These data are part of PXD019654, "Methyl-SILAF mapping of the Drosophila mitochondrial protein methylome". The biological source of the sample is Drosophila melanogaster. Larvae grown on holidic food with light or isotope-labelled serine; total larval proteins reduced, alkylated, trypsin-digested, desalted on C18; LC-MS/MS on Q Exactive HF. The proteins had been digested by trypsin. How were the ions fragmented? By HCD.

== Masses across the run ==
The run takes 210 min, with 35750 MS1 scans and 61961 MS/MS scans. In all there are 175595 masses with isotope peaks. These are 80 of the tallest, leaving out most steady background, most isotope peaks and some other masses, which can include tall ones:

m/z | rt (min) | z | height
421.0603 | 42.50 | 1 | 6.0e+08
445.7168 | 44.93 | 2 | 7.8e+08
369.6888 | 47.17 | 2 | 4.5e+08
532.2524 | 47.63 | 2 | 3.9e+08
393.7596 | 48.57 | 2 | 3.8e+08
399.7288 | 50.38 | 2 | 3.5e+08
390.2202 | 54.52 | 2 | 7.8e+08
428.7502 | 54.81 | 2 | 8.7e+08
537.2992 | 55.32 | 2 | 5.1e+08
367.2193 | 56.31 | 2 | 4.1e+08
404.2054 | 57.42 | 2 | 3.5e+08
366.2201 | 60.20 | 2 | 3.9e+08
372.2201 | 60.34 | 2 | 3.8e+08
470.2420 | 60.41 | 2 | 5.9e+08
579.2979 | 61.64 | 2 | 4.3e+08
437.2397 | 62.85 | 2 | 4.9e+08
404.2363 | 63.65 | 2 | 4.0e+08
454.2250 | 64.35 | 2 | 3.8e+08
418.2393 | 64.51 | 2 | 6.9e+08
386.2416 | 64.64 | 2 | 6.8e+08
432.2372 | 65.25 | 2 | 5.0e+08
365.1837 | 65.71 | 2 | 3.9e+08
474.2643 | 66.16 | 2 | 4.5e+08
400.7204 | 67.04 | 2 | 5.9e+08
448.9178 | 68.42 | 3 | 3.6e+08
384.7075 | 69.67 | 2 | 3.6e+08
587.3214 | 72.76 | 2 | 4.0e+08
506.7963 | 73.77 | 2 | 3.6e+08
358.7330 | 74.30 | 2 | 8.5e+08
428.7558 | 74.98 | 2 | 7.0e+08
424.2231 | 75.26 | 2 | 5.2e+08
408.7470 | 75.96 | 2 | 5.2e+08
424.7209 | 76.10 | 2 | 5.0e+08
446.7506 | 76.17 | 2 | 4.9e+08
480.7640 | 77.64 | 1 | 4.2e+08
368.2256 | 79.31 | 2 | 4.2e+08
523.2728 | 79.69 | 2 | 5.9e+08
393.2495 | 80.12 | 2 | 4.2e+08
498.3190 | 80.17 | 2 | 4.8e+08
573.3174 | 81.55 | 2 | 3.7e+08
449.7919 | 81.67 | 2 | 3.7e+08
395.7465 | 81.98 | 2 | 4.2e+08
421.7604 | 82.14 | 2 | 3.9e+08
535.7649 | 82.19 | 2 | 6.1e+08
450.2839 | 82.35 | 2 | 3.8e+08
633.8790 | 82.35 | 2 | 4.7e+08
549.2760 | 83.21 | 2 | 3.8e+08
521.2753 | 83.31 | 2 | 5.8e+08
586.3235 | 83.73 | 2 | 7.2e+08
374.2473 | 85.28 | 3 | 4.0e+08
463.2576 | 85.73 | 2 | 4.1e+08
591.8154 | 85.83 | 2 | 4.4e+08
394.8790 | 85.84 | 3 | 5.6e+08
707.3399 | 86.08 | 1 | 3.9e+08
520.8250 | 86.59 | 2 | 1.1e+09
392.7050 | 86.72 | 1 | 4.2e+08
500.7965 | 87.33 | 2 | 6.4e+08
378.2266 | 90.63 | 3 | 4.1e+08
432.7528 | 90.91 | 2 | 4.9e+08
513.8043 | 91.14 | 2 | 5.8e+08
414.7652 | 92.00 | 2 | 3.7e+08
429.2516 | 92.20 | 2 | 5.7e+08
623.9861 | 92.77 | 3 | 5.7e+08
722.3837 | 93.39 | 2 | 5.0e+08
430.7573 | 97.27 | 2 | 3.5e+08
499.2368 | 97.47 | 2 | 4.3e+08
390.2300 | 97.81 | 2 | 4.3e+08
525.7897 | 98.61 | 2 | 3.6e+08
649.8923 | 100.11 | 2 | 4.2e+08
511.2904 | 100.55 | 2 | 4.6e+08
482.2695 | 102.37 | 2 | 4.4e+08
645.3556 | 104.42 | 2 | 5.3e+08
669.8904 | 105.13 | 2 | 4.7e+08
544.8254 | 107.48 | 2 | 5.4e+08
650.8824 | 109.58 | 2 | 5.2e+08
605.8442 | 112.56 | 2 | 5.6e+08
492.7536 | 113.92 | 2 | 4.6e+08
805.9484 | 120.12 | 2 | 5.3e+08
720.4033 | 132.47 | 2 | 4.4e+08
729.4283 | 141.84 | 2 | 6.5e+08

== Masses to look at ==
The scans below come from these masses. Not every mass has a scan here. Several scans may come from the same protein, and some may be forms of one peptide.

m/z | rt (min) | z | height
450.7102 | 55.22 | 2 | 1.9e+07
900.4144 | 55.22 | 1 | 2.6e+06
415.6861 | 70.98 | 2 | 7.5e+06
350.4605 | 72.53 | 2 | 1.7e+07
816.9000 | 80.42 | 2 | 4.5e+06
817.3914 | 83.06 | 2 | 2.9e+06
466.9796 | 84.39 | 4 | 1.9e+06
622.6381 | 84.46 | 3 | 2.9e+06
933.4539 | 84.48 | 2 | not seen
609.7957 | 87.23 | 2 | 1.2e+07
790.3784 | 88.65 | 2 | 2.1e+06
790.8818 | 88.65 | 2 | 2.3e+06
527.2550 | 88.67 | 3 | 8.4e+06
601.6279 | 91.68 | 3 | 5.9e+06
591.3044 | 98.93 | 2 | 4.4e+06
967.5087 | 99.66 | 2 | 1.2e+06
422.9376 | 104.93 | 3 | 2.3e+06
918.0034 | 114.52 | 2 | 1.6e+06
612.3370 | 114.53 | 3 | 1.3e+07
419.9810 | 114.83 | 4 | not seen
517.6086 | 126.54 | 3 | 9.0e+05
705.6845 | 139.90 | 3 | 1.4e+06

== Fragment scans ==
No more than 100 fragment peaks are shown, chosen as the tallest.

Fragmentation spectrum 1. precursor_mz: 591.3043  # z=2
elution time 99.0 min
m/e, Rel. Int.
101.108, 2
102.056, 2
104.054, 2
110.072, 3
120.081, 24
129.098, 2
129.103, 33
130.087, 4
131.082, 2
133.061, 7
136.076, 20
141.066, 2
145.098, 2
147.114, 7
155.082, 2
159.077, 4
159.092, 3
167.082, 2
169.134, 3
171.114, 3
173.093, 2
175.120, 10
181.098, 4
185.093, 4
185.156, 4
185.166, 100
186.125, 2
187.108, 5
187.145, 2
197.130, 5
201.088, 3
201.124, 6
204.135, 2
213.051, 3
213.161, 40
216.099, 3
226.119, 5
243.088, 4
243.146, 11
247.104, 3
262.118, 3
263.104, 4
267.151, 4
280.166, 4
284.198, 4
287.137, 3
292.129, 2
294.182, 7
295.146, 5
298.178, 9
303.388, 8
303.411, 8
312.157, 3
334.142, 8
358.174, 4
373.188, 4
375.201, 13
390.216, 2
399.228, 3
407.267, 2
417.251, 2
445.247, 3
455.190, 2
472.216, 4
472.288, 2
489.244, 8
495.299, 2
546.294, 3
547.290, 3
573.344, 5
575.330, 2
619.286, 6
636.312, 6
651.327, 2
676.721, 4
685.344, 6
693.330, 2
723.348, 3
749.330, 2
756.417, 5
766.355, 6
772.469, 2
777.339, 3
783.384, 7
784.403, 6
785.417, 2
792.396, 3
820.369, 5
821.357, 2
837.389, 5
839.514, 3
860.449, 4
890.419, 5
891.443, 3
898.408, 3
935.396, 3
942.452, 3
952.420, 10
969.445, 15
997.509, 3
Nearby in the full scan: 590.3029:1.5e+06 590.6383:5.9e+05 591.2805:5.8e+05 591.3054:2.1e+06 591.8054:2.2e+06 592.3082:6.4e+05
Sequence: LVADFFNKNN
Confidence: 99%
Other contenders: nothing close
Source protein: SD22712p (CG5377, Q8MRU8)
Fragment assignments:
m/z 101.11: imm. K
m/z 120.08: imm. F
m/z 133.06: y1
m/z 171.11: internal VA
m/z 185.17: a2
m/z 213.16: b2
m/z 243.15: internal NK
m/z 247.10: y2
m/z 262.12: internal FN
m/z 263.10: internal DF
m/z 267.15: internal FF-CO
m/z 284.20: b3
m/z 295.15: internal FF
m/z 334.14: internal ADF
m/z 358.17: y3-NH3
m/z 375.20: y3
m/z 390.22: internal FNK
m/z 399.23: b4
m/z 472.22: y4-NH3
m/z 489.24: y4
m/z 546.29: b5
m/z 619.29: y5-NH3
m/z 636.31: y5
m/z 766.36: y6-NH3
m/z 783.38: y6
m/z 898.41: y7
m/z 952.42: y8-NH3
m/z 969.45: y8

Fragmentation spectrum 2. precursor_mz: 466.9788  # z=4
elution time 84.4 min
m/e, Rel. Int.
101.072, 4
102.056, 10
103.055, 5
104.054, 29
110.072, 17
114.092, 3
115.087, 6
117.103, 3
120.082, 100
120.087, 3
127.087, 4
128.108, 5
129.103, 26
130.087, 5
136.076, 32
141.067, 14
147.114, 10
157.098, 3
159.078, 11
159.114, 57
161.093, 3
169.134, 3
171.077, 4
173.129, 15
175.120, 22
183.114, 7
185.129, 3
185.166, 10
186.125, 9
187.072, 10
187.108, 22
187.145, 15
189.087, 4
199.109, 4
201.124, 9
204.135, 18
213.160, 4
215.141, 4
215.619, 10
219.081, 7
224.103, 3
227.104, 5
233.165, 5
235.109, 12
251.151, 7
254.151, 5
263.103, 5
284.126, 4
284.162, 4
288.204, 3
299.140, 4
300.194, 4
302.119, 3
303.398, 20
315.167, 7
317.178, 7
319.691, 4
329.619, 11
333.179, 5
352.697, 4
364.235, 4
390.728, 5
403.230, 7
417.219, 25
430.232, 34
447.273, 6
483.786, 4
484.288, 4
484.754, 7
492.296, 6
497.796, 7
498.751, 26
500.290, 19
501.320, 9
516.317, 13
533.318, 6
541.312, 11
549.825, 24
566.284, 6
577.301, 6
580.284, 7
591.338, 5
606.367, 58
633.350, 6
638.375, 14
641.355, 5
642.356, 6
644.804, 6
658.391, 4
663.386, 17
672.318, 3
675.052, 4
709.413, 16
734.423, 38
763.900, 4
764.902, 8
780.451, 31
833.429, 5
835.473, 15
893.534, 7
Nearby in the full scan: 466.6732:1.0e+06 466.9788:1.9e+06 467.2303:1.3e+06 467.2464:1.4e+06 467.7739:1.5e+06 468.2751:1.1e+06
Sequence: ERLPHAEYYEFPEGK
Confidence: 99%
Other contenders: nothing close
Source protein: SD22712p (CG5377, Q8MRU8)
Fragment assignments:
m/z 102.06: a1
m/z 110.07: imm. H
m/z 120.08: imm. F
m/z 129.10: y1-H2O
m/z 130.09: y1-NH3
m/z 136.08: imm. Y
m/z 147.11: y1
m/z 186.13: y2-H2O
m/z 187.11: y2-NH3
m/z 204.14: y2
m/z 215.62: y4++
m/z 284.13: internal PEG
m/z 315.17: y3-H2O
m/z 317.18: b5++
m/z 333.18: y3
m/z 352.70: b6++
m/z 417.22: b7++
m/z 430.23: y4
m/z 498.75: b8++
m/z 577.30: y5
m/z 580.28: b9++
m/z 633.35: b5
m/z 644.80: b10++
m/z 833.43: b7

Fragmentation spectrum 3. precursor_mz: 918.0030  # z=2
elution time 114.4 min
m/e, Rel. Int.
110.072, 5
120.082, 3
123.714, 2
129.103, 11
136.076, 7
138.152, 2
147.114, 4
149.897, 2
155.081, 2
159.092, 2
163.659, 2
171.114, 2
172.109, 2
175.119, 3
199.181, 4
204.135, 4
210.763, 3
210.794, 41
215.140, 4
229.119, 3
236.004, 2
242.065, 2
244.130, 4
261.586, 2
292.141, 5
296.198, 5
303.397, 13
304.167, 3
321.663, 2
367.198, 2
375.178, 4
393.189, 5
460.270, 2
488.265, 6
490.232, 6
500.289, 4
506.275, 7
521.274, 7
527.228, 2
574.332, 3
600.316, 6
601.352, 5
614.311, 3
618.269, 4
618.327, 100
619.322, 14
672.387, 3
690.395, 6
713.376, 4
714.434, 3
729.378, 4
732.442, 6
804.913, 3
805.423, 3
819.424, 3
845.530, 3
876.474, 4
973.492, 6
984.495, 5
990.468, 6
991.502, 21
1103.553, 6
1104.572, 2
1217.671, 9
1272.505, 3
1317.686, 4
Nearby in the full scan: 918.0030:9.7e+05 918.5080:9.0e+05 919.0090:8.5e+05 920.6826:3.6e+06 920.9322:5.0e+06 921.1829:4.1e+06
Sequence: LLPGHTIIAWDPPGYGK
Confidence: 99%
Other contenders: nothing close
Source protein: SD22712p (CG5377, Q8MRU8)
Fragment assignments:
m/z 110.07: imm. H
m/z 129.10: y1-H2O
m/z 136.08: imm. Y
m/z 147.11: y1
m/z 155.08: internal PG
m/z 159.09: imm. W
m/z 199.18: a2
m/z 204.14: y2
m/z 215.14: internal TI
m/z 292.14: internal PGH
m/z 367.20: y3
m/z 393.19: internal PGHT
m/z 506.28: internal PGHTI
m/z 521.27: y5
m/z 600.32: y11-NH3++
m/z 601.35: b6-H2O
m/z 618.33: y6
m/z 714.43: b7-H2O
m/z 732.44: b7
m/z 804.91: y15++
m/z 845.53: b8
m/z 990.47: y9
m/z 1103.55: y10
m/z 1217.67: b11
m/z 1317.69: y12

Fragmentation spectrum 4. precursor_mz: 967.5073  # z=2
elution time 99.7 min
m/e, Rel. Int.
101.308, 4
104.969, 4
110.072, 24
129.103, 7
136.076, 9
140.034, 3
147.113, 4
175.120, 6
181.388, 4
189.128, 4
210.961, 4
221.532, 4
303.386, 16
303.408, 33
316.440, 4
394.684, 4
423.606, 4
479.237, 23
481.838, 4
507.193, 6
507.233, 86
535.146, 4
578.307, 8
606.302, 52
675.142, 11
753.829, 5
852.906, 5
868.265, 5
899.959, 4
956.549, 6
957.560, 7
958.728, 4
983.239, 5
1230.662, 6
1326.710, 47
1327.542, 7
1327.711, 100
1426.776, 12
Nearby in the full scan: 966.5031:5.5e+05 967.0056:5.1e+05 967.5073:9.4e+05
Sequence: not identified

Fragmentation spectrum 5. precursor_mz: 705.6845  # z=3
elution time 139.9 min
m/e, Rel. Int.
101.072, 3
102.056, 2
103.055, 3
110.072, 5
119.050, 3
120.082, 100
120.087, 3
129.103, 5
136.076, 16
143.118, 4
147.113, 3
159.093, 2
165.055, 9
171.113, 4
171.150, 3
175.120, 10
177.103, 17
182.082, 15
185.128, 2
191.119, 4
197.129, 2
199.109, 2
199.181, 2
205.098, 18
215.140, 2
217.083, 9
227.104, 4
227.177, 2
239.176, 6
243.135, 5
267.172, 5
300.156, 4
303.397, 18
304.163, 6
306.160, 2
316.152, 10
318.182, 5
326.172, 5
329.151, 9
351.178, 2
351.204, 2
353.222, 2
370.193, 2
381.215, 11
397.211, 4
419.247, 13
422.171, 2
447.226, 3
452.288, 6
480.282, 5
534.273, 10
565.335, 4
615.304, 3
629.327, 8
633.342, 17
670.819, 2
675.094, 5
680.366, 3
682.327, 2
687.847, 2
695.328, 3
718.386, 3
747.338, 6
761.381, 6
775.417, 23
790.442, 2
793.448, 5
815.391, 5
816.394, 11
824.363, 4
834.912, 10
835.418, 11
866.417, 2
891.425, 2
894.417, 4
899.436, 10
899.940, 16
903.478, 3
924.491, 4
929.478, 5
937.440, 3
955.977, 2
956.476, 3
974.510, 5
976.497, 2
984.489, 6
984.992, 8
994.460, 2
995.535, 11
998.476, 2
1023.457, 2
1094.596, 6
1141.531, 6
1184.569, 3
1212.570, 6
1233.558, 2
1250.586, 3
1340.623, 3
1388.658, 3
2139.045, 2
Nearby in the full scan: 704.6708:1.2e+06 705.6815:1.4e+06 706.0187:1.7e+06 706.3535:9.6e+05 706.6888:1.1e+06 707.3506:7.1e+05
Sequence: FGLEFFREDAQAAVDLMR
Confidence: 99%
Other contenders: nothing close
Source protein: SD22712p (CG5377, Q8MRU8)
Fragment assignments:
m/z 101.07: imm. Q
m/z 102.06: imm. E
m/z 120.08: imm. F
m/z 143.12: internal GL-CO
m/z 171.11: internal GL
m/z 175.12: y1
m/z 177.10: a2
m/z 205.10: b2
m/z 215.14: internal LE-CO
m/z 243.14: internal LE
m/z 300.16: internal GLE
m/z 306.16: y2
m/z 318.18: b3
m/z 419.25: y3
m/z 447.23: b4
m/z 534.27: y4
m/z 633.34: y5
m/z 670.82: b11++
m/z 687.85: y12++
m/z 761.38: y13++
m/z 775.42: y7
m/z 834.91: y14++
m/z 835.42: y14++ iso1
m/z 899.44: y15++
m/z 899.94: y15++ iso1
m/z 903.48: y8
m/z 955.98: y16++
m/z 956.48: y16++ iso1
m/z 974.51: y9
m/z 984.49: y17++
m/z 984.99: y17++ iso1
m/z 1141.53: b9
m/z 1212.57: b10
m/z 1340.62: b11

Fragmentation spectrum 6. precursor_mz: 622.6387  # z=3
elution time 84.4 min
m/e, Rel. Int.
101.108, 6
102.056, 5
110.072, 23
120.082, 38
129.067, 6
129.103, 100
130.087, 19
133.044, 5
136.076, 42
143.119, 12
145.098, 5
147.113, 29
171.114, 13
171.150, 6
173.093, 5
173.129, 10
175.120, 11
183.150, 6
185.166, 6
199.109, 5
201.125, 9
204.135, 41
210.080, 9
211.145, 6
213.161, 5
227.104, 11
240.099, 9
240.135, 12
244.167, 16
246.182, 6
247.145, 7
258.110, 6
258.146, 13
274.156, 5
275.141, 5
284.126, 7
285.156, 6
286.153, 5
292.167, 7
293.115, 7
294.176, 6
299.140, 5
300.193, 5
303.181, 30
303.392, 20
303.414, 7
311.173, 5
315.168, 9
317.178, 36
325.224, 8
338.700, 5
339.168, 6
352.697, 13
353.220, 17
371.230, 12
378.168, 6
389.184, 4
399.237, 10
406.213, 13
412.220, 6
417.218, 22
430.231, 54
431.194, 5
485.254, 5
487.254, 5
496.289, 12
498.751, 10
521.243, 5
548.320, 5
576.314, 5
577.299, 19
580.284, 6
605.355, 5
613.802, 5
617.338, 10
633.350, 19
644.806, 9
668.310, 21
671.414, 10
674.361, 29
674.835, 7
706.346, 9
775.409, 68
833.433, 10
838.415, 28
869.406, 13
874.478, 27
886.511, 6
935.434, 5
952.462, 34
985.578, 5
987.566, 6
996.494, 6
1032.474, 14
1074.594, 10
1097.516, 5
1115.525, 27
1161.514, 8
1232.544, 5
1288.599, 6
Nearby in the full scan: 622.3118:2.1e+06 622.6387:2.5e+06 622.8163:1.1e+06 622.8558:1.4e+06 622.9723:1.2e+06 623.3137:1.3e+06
Sequence: ERLPHAEYYEFPEGK isolated at M+1
Confidence: 98%
Other contenders: nothing close
Source protein: SD22712p (CG5377, Q8MRU8)
Fragment assignments:
m/z 101.11: imm. K
m/z 102.06: a1
m/z 110.07: imm. H
m/z 120.08: imm. F
m/z 129.10: y1-H2O
m/z 130.09: y1-NH3
m/z 136.08: imm. Y
m/z 147.11: y1
m/z 204.14: y2
m/z 240.14: b4-NH3++
m/z 284.13: internal PEG
m/z 286.15: b2
m/z 315.17: y3-H2O
m/z 317.18: b5++
m/z 352.70: b6++
m/z 399.24: b3
m/z 412.22: y4-H2O
m/z 417.22: b7++
m/z 430.23: y4
m/z 431.19: internal FPEG
m/z 496.29: b4
m/z 498.75: b8++
m/z 577.30: y5
m/z 580.28: b9++
m/z 605.36: a5
m/z 633.35: b5
m/z 644.81: b10++
m/z 706.35: y6
m/z 833.43: b7
m/z 869.41: y7
m/z 996.49: b8
m/z 1032.47: y8
m/z 1161.51: y9
m/z 1232.54: y10
m/z 1288.60: b10

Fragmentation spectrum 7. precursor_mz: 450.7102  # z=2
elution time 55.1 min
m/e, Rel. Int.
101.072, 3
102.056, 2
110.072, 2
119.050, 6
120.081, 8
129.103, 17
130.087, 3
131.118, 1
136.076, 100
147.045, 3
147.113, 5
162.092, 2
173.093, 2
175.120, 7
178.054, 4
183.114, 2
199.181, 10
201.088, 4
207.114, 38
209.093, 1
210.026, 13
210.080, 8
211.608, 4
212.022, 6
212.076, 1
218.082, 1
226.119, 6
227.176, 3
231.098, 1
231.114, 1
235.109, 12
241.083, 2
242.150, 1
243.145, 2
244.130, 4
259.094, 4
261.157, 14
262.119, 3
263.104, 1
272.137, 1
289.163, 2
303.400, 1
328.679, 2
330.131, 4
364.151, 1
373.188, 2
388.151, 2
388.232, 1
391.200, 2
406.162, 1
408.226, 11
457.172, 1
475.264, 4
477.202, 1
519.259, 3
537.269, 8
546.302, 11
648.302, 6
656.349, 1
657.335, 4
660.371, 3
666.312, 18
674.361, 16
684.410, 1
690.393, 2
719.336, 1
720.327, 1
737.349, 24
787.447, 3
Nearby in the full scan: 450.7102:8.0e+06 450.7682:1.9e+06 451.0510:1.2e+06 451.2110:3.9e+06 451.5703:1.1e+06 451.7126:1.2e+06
Sequence: YAEEFNK
Confidence: 99%
Other contenders: nothing close
Source protein: SD22712p (CG5377, Q8MRU8)
Fragment assignments:
m/z 102.06: imm. E
m/z 120.08: imm. F
m/z 129.10: y1-H2O
m/z 130.09: y1-NH3
m/z 136.08: imm. Y
m/z 147.11: y1
m/z 173.09: internal AE-CO
m/z 201.09: internal AE
m/z 207.11: a2
m/z 231.10: internal EE-CO
m/z 235.11: b2
m/z 241.08: internal EE-H2O
m/z 243.15: y2-H2O
m/z 244.13: y2-NH3
m/z 259.09: internal EE
m/z 261.16: y2
m/z 262.12: internal FN
m/z 330.13: internal AEE
m/z 364.15: b3
m/z 388.15: internal EEF-H2O
m/z 391.20: y3-NH3
m/z 406.16: internal EEF
m/z 408.23: y3
m/z 477.20: internal AEEF
m/z 519.26: y4-H2O
m/z 537.27: y4
m/z 648.30: y5-H2O
m/z 666.31: y5
m/z 719.34: y6-H2O
m/z 720.33: y6-NH3
m/z 737.35: y6

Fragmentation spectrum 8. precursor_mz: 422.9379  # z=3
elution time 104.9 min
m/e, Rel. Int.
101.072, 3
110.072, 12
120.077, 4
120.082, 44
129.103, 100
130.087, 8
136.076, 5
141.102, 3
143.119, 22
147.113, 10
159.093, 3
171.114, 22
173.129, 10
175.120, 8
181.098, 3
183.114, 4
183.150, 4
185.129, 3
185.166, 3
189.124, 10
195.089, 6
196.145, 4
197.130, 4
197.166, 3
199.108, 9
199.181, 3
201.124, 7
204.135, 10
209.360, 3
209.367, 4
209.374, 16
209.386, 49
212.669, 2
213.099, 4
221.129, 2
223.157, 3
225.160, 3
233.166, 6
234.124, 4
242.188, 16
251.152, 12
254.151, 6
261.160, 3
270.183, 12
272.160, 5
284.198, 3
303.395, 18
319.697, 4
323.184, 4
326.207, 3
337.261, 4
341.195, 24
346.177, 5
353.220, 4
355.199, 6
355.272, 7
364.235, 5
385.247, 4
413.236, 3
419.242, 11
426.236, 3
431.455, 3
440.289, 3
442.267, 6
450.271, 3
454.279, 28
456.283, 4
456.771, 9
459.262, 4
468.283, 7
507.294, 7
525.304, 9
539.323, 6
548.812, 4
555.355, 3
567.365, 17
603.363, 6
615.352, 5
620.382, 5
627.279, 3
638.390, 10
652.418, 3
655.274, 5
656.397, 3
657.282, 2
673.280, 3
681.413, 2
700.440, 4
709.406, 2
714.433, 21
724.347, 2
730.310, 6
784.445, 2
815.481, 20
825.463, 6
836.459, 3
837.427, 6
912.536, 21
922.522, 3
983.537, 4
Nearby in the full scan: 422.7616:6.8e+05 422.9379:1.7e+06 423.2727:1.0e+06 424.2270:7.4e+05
Sequence: IKIPTFILHGK
Confidence: 99%
Other contenders: nothing close
Source protein: SD22712p (CG5377, Q8MRU8)
Fragment assignments:
m/z 110.07: imm. H
m/z 120.08: imm. F
m/z 129.10: y1-H2O
m/z 130.09: y1-NH3
m/z 147.11: y1
m/z 204.14: y2
m/z 225.16: b2-NH3
m/z 242.19: b2
m/z 323.18: y3-H2O
m/z 337.26: b3-H2O
m/z 341.20: y3
m/z 346.18: internal PTF
m/z 355.27: b3
m/z 364.24: internal ILH
m/z 440.29: internal KIPT
m/z 454.28: y4
m/z 456.77: y8++
m/z 459.26: internal IPTF
m/z 567.37: y5
m/z 700.44: b6
m/z 709.41: internal PTFILH
m/z 714.43: y6
m/z 815.48: y7
m/z 912.54: y8

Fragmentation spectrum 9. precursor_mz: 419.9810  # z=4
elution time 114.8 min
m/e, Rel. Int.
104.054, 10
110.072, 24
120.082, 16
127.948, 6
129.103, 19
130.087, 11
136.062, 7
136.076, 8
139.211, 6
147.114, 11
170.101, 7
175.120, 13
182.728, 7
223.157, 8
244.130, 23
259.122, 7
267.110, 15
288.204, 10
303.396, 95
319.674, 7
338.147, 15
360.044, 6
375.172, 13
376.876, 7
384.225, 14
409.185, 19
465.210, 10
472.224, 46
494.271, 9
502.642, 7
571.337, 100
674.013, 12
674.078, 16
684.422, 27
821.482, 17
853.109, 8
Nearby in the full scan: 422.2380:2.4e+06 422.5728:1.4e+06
Sequence: KDPMIAAEHIPWLR
Confidence: 99%
Other contenders: nothing close
Source protein: SD22712p (CG5377, Q8MRU8)
Fragment assignments:
m/z 104.05: imm. M
m/z 110.07: imm. H
m/z 175.12: y1
m/z 244.13: b2
m/z 267.11: internal EH
m/z 288.20: y2
m/z 319.67: b6-H2O++
m/z 338.15: internal AEH
m/z 409.19: internal AAEH
m/z 472.22: b4
m/z 571.34: y4
m/z 684.42: y5
m/z 821.48: y6

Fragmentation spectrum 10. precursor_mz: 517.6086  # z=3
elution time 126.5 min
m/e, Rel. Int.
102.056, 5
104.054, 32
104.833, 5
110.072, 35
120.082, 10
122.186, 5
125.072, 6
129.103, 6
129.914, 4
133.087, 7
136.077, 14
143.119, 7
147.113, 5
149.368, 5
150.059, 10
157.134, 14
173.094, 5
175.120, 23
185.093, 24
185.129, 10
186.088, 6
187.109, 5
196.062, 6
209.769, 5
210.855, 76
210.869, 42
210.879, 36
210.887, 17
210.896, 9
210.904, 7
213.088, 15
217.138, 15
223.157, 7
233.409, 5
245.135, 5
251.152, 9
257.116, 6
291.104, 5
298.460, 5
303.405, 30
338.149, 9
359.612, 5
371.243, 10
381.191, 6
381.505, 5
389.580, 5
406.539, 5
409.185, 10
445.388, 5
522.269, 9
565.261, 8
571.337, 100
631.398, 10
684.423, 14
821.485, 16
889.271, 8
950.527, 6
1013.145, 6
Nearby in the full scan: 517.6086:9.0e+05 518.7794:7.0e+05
Sequence: DPMIAAEHIPWLR isolated at M+2
Confidence: 99%
Other contenders: nothing close
Source protein: SD22712p (CG5377, Q8MRU8)
Fragment assignments:
m/z 102.06: imm. E
m/z 104.05: imm. M
m/z 110.07: imm. H
m/z 175.12: y1
m/z 185.09: a2
m/z 213.09: b2
m/z 338.15: internal AEH
m/z 409.19: internal AAEH
m/z 571.34: y4
m/z 684.42: y5
m/z 821.49: y6
m/z 950.53: y7

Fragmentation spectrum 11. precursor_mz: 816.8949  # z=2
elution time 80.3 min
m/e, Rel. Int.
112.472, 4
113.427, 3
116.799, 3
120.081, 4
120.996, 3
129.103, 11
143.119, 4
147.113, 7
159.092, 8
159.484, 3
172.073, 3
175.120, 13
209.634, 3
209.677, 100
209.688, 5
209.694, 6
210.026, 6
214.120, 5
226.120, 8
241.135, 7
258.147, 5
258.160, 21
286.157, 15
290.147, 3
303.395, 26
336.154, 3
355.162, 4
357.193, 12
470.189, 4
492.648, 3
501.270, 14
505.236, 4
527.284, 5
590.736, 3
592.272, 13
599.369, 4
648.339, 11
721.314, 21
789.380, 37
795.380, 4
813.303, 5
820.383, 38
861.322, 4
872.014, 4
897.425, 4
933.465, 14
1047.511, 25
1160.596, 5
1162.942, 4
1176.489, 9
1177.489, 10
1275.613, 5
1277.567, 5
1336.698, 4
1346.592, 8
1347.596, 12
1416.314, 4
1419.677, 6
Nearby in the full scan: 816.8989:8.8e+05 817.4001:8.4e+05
Sequence: VNGSDLNIVESGSGER
Confidence: 99%
Other contenders: nothing close
Source protein: SD22712p (CG5377, Q8MRU8)
Fragment assignments:
m/z 175.12: y1
m/z 214.12: b2
m/z 505.24: y5
m/z 592.27: y6
m/z 721.31: y7
m/z 820.38: y8
m/z 933.47: y9
m/z 1047.51: y10
m/z 1160.60: y11
m/z 1275.61: y12
m/z 1419.68: y14

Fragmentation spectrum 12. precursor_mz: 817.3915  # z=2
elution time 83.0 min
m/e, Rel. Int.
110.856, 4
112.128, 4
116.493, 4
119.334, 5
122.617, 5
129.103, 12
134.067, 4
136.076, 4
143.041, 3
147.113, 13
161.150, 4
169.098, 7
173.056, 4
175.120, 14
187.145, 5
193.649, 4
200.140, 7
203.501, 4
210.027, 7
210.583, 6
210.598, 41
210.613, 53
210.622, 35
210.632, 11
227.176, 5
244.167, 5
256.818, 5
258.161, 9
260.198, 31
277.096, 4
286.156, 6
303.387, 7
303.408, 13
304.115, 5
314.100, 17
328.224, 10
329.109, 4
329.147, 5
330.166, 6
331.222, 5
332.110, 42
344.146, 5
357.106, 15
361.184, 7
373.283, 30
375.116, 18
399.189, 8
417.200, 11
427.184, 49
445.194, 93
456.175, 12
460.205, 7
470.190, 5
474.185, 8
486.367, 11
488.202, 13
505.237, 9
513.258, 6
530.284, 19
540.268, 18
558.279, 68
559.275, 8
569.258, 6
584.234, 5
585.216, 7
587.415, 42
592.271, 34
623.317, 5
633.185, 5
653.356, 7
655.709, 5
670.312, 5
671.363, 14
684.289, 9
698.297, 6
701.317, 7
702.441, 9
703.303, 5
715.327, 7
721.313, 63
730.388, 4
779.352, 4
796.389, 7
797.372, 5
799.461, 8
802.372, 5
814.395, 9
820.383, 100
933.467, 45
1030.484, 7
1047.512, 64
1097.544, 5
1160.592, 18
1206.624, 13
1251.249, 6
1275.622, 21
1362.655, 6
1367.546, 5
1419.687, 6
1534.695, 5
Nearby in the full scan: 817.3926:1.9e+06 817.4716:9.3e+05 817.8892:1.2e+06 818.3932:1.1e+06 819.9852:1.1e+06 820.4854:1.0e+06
Against scan 11, the neutral mass is about 0.99 Da heavier. Shared peaks include that scan's y6, y7, y8, y9, y10, y11, y12 and y14.
Sequence: VN(+0.98)GSDLNIVESGSGER
Confidence: 99%
Other contenders: nothing close
Source protein: SD22712p (CG5377, Q8MRU8)
Fragment assignments:
m/z 175.12: y1
m/z 286.16: y2-H2O
m/z 361.18: y3
m/z 375.12: internal N(+0.98)GSD
m/z 456.18: b5-H2O
m/z 474.19: b5
m/z 505.24: y5
m/z 569.26: b6-H2O
m/z 592.27: y6
m/z 684.29: b7-NH3
m/z 701.32: b7
m/z 703.30: y7-H2O
m/z 721.31: y7
m/z 796.39: b8-H2O
m/z 797.37: b8-NH3
m/z 802.37: y8-H2O
m/z 814.40: b8
m/z 820.38: y8
m/z 933.47: y9
m/z 1030.48: y10-NH3
m/z 1047.51: y10
m/z 1160.59: y11
m/z 1275.62: y12
m/z 1362.66: y13
m/z 1419.69: y14
m/z 1534.70: y15

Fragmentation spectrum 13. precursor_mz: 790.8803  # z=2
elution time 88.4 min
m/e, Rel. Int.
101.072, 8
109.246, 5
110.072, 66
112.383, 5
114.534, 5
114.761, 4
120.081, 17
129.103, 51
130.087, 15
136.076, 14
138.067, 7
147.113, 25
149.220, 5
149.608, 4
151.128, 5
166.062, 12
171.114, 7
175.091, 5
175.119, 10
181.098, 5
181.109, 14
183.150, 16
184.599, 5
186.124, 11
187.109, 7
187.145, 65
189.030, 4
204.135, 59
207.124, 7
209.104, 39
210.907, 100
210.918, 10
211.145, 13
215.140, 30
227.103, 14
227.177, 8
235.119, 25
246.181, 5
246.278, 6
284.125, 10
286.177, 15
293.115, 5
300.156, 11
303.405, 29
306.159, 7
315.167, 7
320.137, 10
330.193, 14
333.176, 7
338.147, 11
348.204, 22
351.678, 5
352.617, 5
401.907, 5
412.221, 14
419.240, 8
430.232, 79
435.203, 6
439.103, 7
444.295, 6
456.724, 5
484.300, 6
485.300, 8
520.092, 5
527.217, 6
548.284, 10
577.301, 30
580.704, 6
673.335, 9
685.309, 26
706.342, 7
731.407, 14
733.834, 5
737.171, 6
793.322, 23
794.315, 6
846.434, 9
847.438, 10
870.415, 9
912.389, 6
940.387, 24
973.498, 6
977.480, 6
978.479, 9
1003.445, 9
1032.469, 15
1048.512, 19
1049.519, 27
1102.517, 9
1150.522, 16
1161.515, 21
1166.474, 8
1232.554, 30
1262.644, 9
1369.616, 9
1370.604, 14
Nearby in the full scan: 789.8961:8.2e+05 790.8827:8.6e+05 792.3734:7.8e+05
Sequence: LPHAEYYEFPEGK isolated at M+1
Confidence: 99%
Other contenders: nothing close
Source protein: SD22712p (CG5377, Q8MRU8)
Fragment assignments:
m/z 110.07: imm. H
m/z 120.08: imm. F
m/z 129.10: y1-H2O
m/z 130.09: y1-NH3
m/z 136.08: imm. Y
m/z 147.11: y1
m/z 183.15: a2
m/z 186.12: y2-H2O
m/z 187.11: y2-NH3
m/z 204.14: y2
m/z 211.15: b2
m/z 284.13: internal PEG
m/z 306.16: internal PHA
m/z 315.17: y3-H2O
m/z 320.14: internal HAE-H2O
m/z 330.19: b3-H2O
m/z 333.18: y3
m/z 338.15: internal HAE
m/z 348.20: b3
m/z 412.22: y4-H2O
m/z 419.24: b4
m/z 430.23: y4
m/z 435.20: y7++
m/z 527.22: internal AEYY
m/z 548.28: b5
m/z 577.30: y5
m/z 685.31: y11++
m/z 706.34: y6
m/z 733.83: y12++
m/z 1032.47: y8
m/z 1150.52: b9
m/z 1161.52: y9
m/z 1232.55: y10
m/z 1369.62: y11

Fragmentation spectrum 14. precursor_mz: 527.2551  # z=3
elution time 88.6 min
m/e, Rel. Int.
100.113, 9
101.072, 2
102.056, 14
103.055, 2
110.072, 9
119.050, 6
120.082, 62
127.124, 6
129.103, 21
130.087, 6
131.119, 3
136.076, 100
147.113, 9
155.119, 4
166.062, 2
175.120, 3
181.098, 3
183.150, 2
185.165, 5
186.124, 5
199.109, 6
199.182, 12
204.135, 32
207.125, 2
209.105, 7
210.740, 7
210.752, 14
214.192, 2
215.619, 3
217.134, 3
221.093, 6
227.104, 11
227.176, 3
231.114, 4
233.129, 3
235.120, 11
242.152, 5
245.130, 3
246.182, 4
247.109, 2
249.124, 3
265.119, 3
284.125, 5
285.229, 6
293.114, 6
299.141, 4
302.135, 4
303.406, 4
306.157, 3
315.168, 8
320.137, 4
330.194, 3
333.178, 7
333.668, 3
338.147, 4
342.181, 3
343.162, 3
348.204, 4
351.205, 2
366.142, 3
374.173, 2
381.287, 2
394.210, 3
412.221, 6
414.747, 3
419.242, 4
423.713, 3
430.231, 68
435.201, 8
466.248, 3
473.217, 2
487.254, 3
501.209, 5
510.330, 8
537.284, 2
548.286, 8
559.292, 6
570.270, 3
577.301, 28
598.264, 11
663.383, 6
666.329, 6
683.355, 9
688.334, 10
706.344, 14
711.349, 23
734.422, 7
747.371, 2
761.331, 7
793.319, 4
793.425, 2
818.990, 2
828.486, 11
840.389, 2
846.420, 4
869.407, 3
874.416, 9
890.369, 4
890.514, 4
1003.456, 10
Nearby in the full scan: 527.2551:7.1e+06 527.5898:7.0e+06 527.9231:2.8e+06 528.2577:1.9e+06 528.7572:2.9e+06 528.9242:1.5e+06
Relative to scan 2, the neutral mass is about 285.14 Da lighter. Shared peaks include scan 2's y1, y2, y3, y4, y4++ and y5. Moved by the same mass: scan 2's b5 to 348.20 (b3 here), b7 to 548.29 (b5 here).
Sequence: LPHAEYYEFPEGK
Confidence: 99%
Other contenders: nothing close
Source protein: SD22712p (CG5377, Q8MRU8)
Fragment assignments:
m/z 102.06: imm. E
m/z 110.07: imm. H
m/z 120.08: imm. F
m/z 129.10: y1-H2O
m/z 130.09: y1-NH3
m/z 136.08: imm. Y
m/z 147.11: y1
m/z 183.15: a2
m/z 186.12: y2-H2O
m/z 199.11: internal PE-CO
m/z 204.14: y2
m/z 207.13: internal PH-CO
m/z 209.11: internal HA
m/z 215.62: y4++
m/z 217.13: internal FP-CO
m/z 227.10: internal PE
m/z 235.12: internal PH
m/z 245.13: internal FP
m/z 265.12: internal EY-CO
m/z 284.13: internal PEG
m/z 293.11: internal EY
m/z 306.16: internal PHA
m/z 315.17: y3-H2O
m/z 320.14: internal HAE-H2O
m/z 330.19: b3-H2O
m/z 333.18: y3
m/z 338.15: internal HAE
m/z 348.20: b3
m/z 374.17: internal EFP
m/z 412.22: y4-H2O
m/z 419.24: b4
m/z 430.23: y4
m/z 435.20: internal PHAE
m/z 501.21: internal HAEY
m/z 548.29: b5
m/z 559.29: y5-H2O
m/z 577.30: y5
m/z 598.26: internal PHAEY
m/z 683.36: a6
m/z 688.33: y6-H2O
m/z 706.34: y6
m/z 711.35: b6
m/z 761.33: internal PHAEYY
m/z 846.42: a7
m/z 869.41: y7
m/z 874.42: b7
m/z 1003.46: b8

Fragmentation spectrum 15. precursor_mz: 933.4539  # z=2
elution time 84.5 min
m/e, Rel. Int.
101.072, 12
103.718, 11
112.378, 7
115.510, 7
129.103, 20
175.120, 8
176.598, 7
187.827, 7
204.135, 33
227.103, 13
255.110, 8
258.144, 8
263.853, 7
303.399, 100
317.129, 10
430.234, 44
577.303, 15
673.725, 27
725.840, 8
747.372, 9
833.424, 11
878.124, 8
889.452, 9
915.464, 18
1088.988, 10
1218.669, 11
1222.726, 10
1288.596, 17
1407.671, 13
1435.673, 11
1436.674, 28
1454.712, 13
Sequence: ERLPHAEYYEFPEGK isolated at M+1
Confidence: 90%
Other contenders: nothing close
Source protein: SD22712p (CG5377, Q8MRU8)
Fragment assignments:
m/z 129.10: y1-H2O
m/z 204.14: y2
m/z 430.23: y4
m/z 577.30: y5
m/z 833.42: b7
m/z 1288.60: b10
m/z 1407.67: a11
m/z 1435.67: b11
m/z 1436.67: b11 iso1

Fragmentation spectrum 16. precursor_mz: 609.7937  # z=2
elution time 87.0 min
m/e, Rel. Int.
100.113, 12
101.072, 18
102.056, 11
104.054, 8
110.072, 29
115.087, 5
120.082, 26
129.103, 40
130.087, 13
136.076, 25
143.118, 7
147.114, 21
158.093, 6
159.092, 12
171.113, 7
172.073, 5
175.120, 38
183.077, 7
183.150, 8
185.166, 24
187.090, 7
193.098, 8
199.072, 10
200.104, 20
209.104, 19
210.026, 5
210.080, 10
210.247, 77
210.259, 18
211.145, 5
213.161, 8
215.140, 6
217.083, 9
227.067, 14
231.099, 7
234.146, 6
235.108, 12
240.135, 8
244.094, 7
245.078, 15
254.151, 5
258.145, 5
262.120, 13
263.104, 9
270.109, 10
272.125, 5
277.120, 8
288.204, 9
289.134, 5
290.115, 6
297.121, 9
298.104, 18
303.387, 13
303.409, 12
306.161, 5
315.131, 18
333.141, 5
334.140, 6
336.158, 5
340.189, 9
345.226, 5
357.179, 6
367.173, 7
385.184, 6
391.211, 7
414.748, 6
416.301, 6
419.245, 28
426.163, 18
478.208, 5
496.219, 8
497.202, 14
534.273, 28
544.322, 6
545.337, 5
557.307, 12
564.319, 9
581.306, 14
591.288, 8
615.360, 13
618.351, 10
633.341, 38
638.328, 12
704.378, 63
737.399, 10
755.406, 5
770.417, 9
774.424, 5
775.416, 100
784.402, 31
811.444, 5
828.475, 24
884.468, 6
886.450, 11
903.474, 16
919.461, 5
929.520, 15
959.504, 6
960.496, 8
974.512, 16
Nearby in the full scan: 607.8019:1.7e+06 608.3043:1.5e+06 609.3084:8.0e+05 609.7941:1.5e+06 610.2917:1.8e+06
Compared with scan 5, the neutral mass is about 896.46 Da lighter. Shared peaks include that scan's y1, y2, y3, y4, y5, y7, y8 and y9. Shifted by that mass: that scan's b9 to 245.08 (b2 here).
Sequence: EDAQAAVDLMR
Confidence: 99%
Other contenders: nothing close
Source protein: SD22712p (CG5377, Q8MRU8)
Fragment assignments:
m/z 101.07: imm. Q
m/z 102.06: a1
m/z 104.05: imm. M
m/z 158.09: y1-NH3
m/z 175.12: y1
m/z 217.08: a2
m/z 227.07: b2-H2O
m/z 245.08: b2
m/z 289.13: y2-NH3
m/z 298.10: b3-H2O
m/z 306.16: y2
m/z 315.13: internal DAQ
m/z 357.18: internal AAVD
m/z 419.25: y3
m/z 426.16: b4-H2O
m/z 497.20: b5-H2O
m/z 534.27: y4
m/z 633.34: y5
m/z 704.38: y6
m/z 775.42: y7
m/z 886.45: y8-NH3
m/z 903.47: y8
m/z 974.51: y9

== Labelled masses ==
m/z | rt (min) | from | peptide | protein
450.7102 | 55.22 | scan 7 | YAEEFNK | SD22712p (Q8MRU8)
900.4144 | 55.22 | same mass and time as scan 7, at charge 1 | YAEEFNK | SD22712p (Q8MRU8)
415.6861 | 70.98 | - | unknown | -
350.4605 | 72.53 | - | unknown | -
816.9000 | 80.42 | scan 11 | VNGSDLNIVESGSGER | SD22712p (Q8MRU8)
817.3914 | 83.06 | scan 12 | VN(+0.98)GSDLNIVESGSGER | SD22712p (Q8MRU8)
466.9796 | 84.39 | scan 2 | ERLPHAEYYEFPEGK | SD22712p (Q8MRU8)
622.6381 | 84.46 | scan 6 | ERLPHAEYYEFPEGK isolated at M+1 | SD22712p (Q8MRU8)
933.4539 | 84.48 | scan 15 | ERLPHAEYYEFPEGK isolated at M+1 | SD22712p (Q8MRU8)
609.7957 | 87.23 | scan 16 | EDAQAAVDLMR | SD22712p (Q8MRU8)
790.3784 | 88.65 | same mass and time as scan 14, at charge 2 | LPHAEYYEFPEGK | SD22712p (Q8MRU8)
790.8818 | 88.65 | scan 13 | LPHAEYYEFPEGK isolated at M+1 | SD22712p (Q8MRU8)
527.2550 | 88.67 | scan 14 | LPHAEYYEFPEGK | SD22712p (Q8MRU8)
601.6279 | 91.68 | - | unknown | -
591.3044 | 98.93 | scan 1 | LVADFFNKNN | SD22712p (Q8MRU8)
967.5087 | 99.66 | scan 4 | unknown | -
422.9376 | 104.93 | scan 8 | IKIPTFILHGK | SD22712p (Q8MRU8)
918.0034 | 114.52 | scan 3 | LLPGHTIIAWDPPGYGK | SD22712p (Q8MRU8)
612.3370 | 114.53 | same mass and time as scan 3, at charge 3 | LLPGHTIIAWDPPGYGK | SD22712p (Q8MRU8)
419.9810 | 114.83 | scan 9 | KDPMIAAEHIPWLR | SD22712p (Q8MRU8)
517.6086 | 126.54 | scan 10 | DPMIAAEHIPWLR isolated at M+2 | SD22712p (Q8MRU8)
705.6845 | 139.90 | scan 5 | FGLEFFREDAQAAVDLMR | SD22712p (Q8MRU8)

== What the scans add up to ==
- Scans 1, 2, 3, 5, 6, 7, 8, 9, 10, 11, 12, 13, 14, 15 and 16: 11 peptides of SD22712p (CG5377, Q8MRU8). These scans cover residues 28-43, 69-85, 93-110, 216-255 and 262-278 of its 278 residues.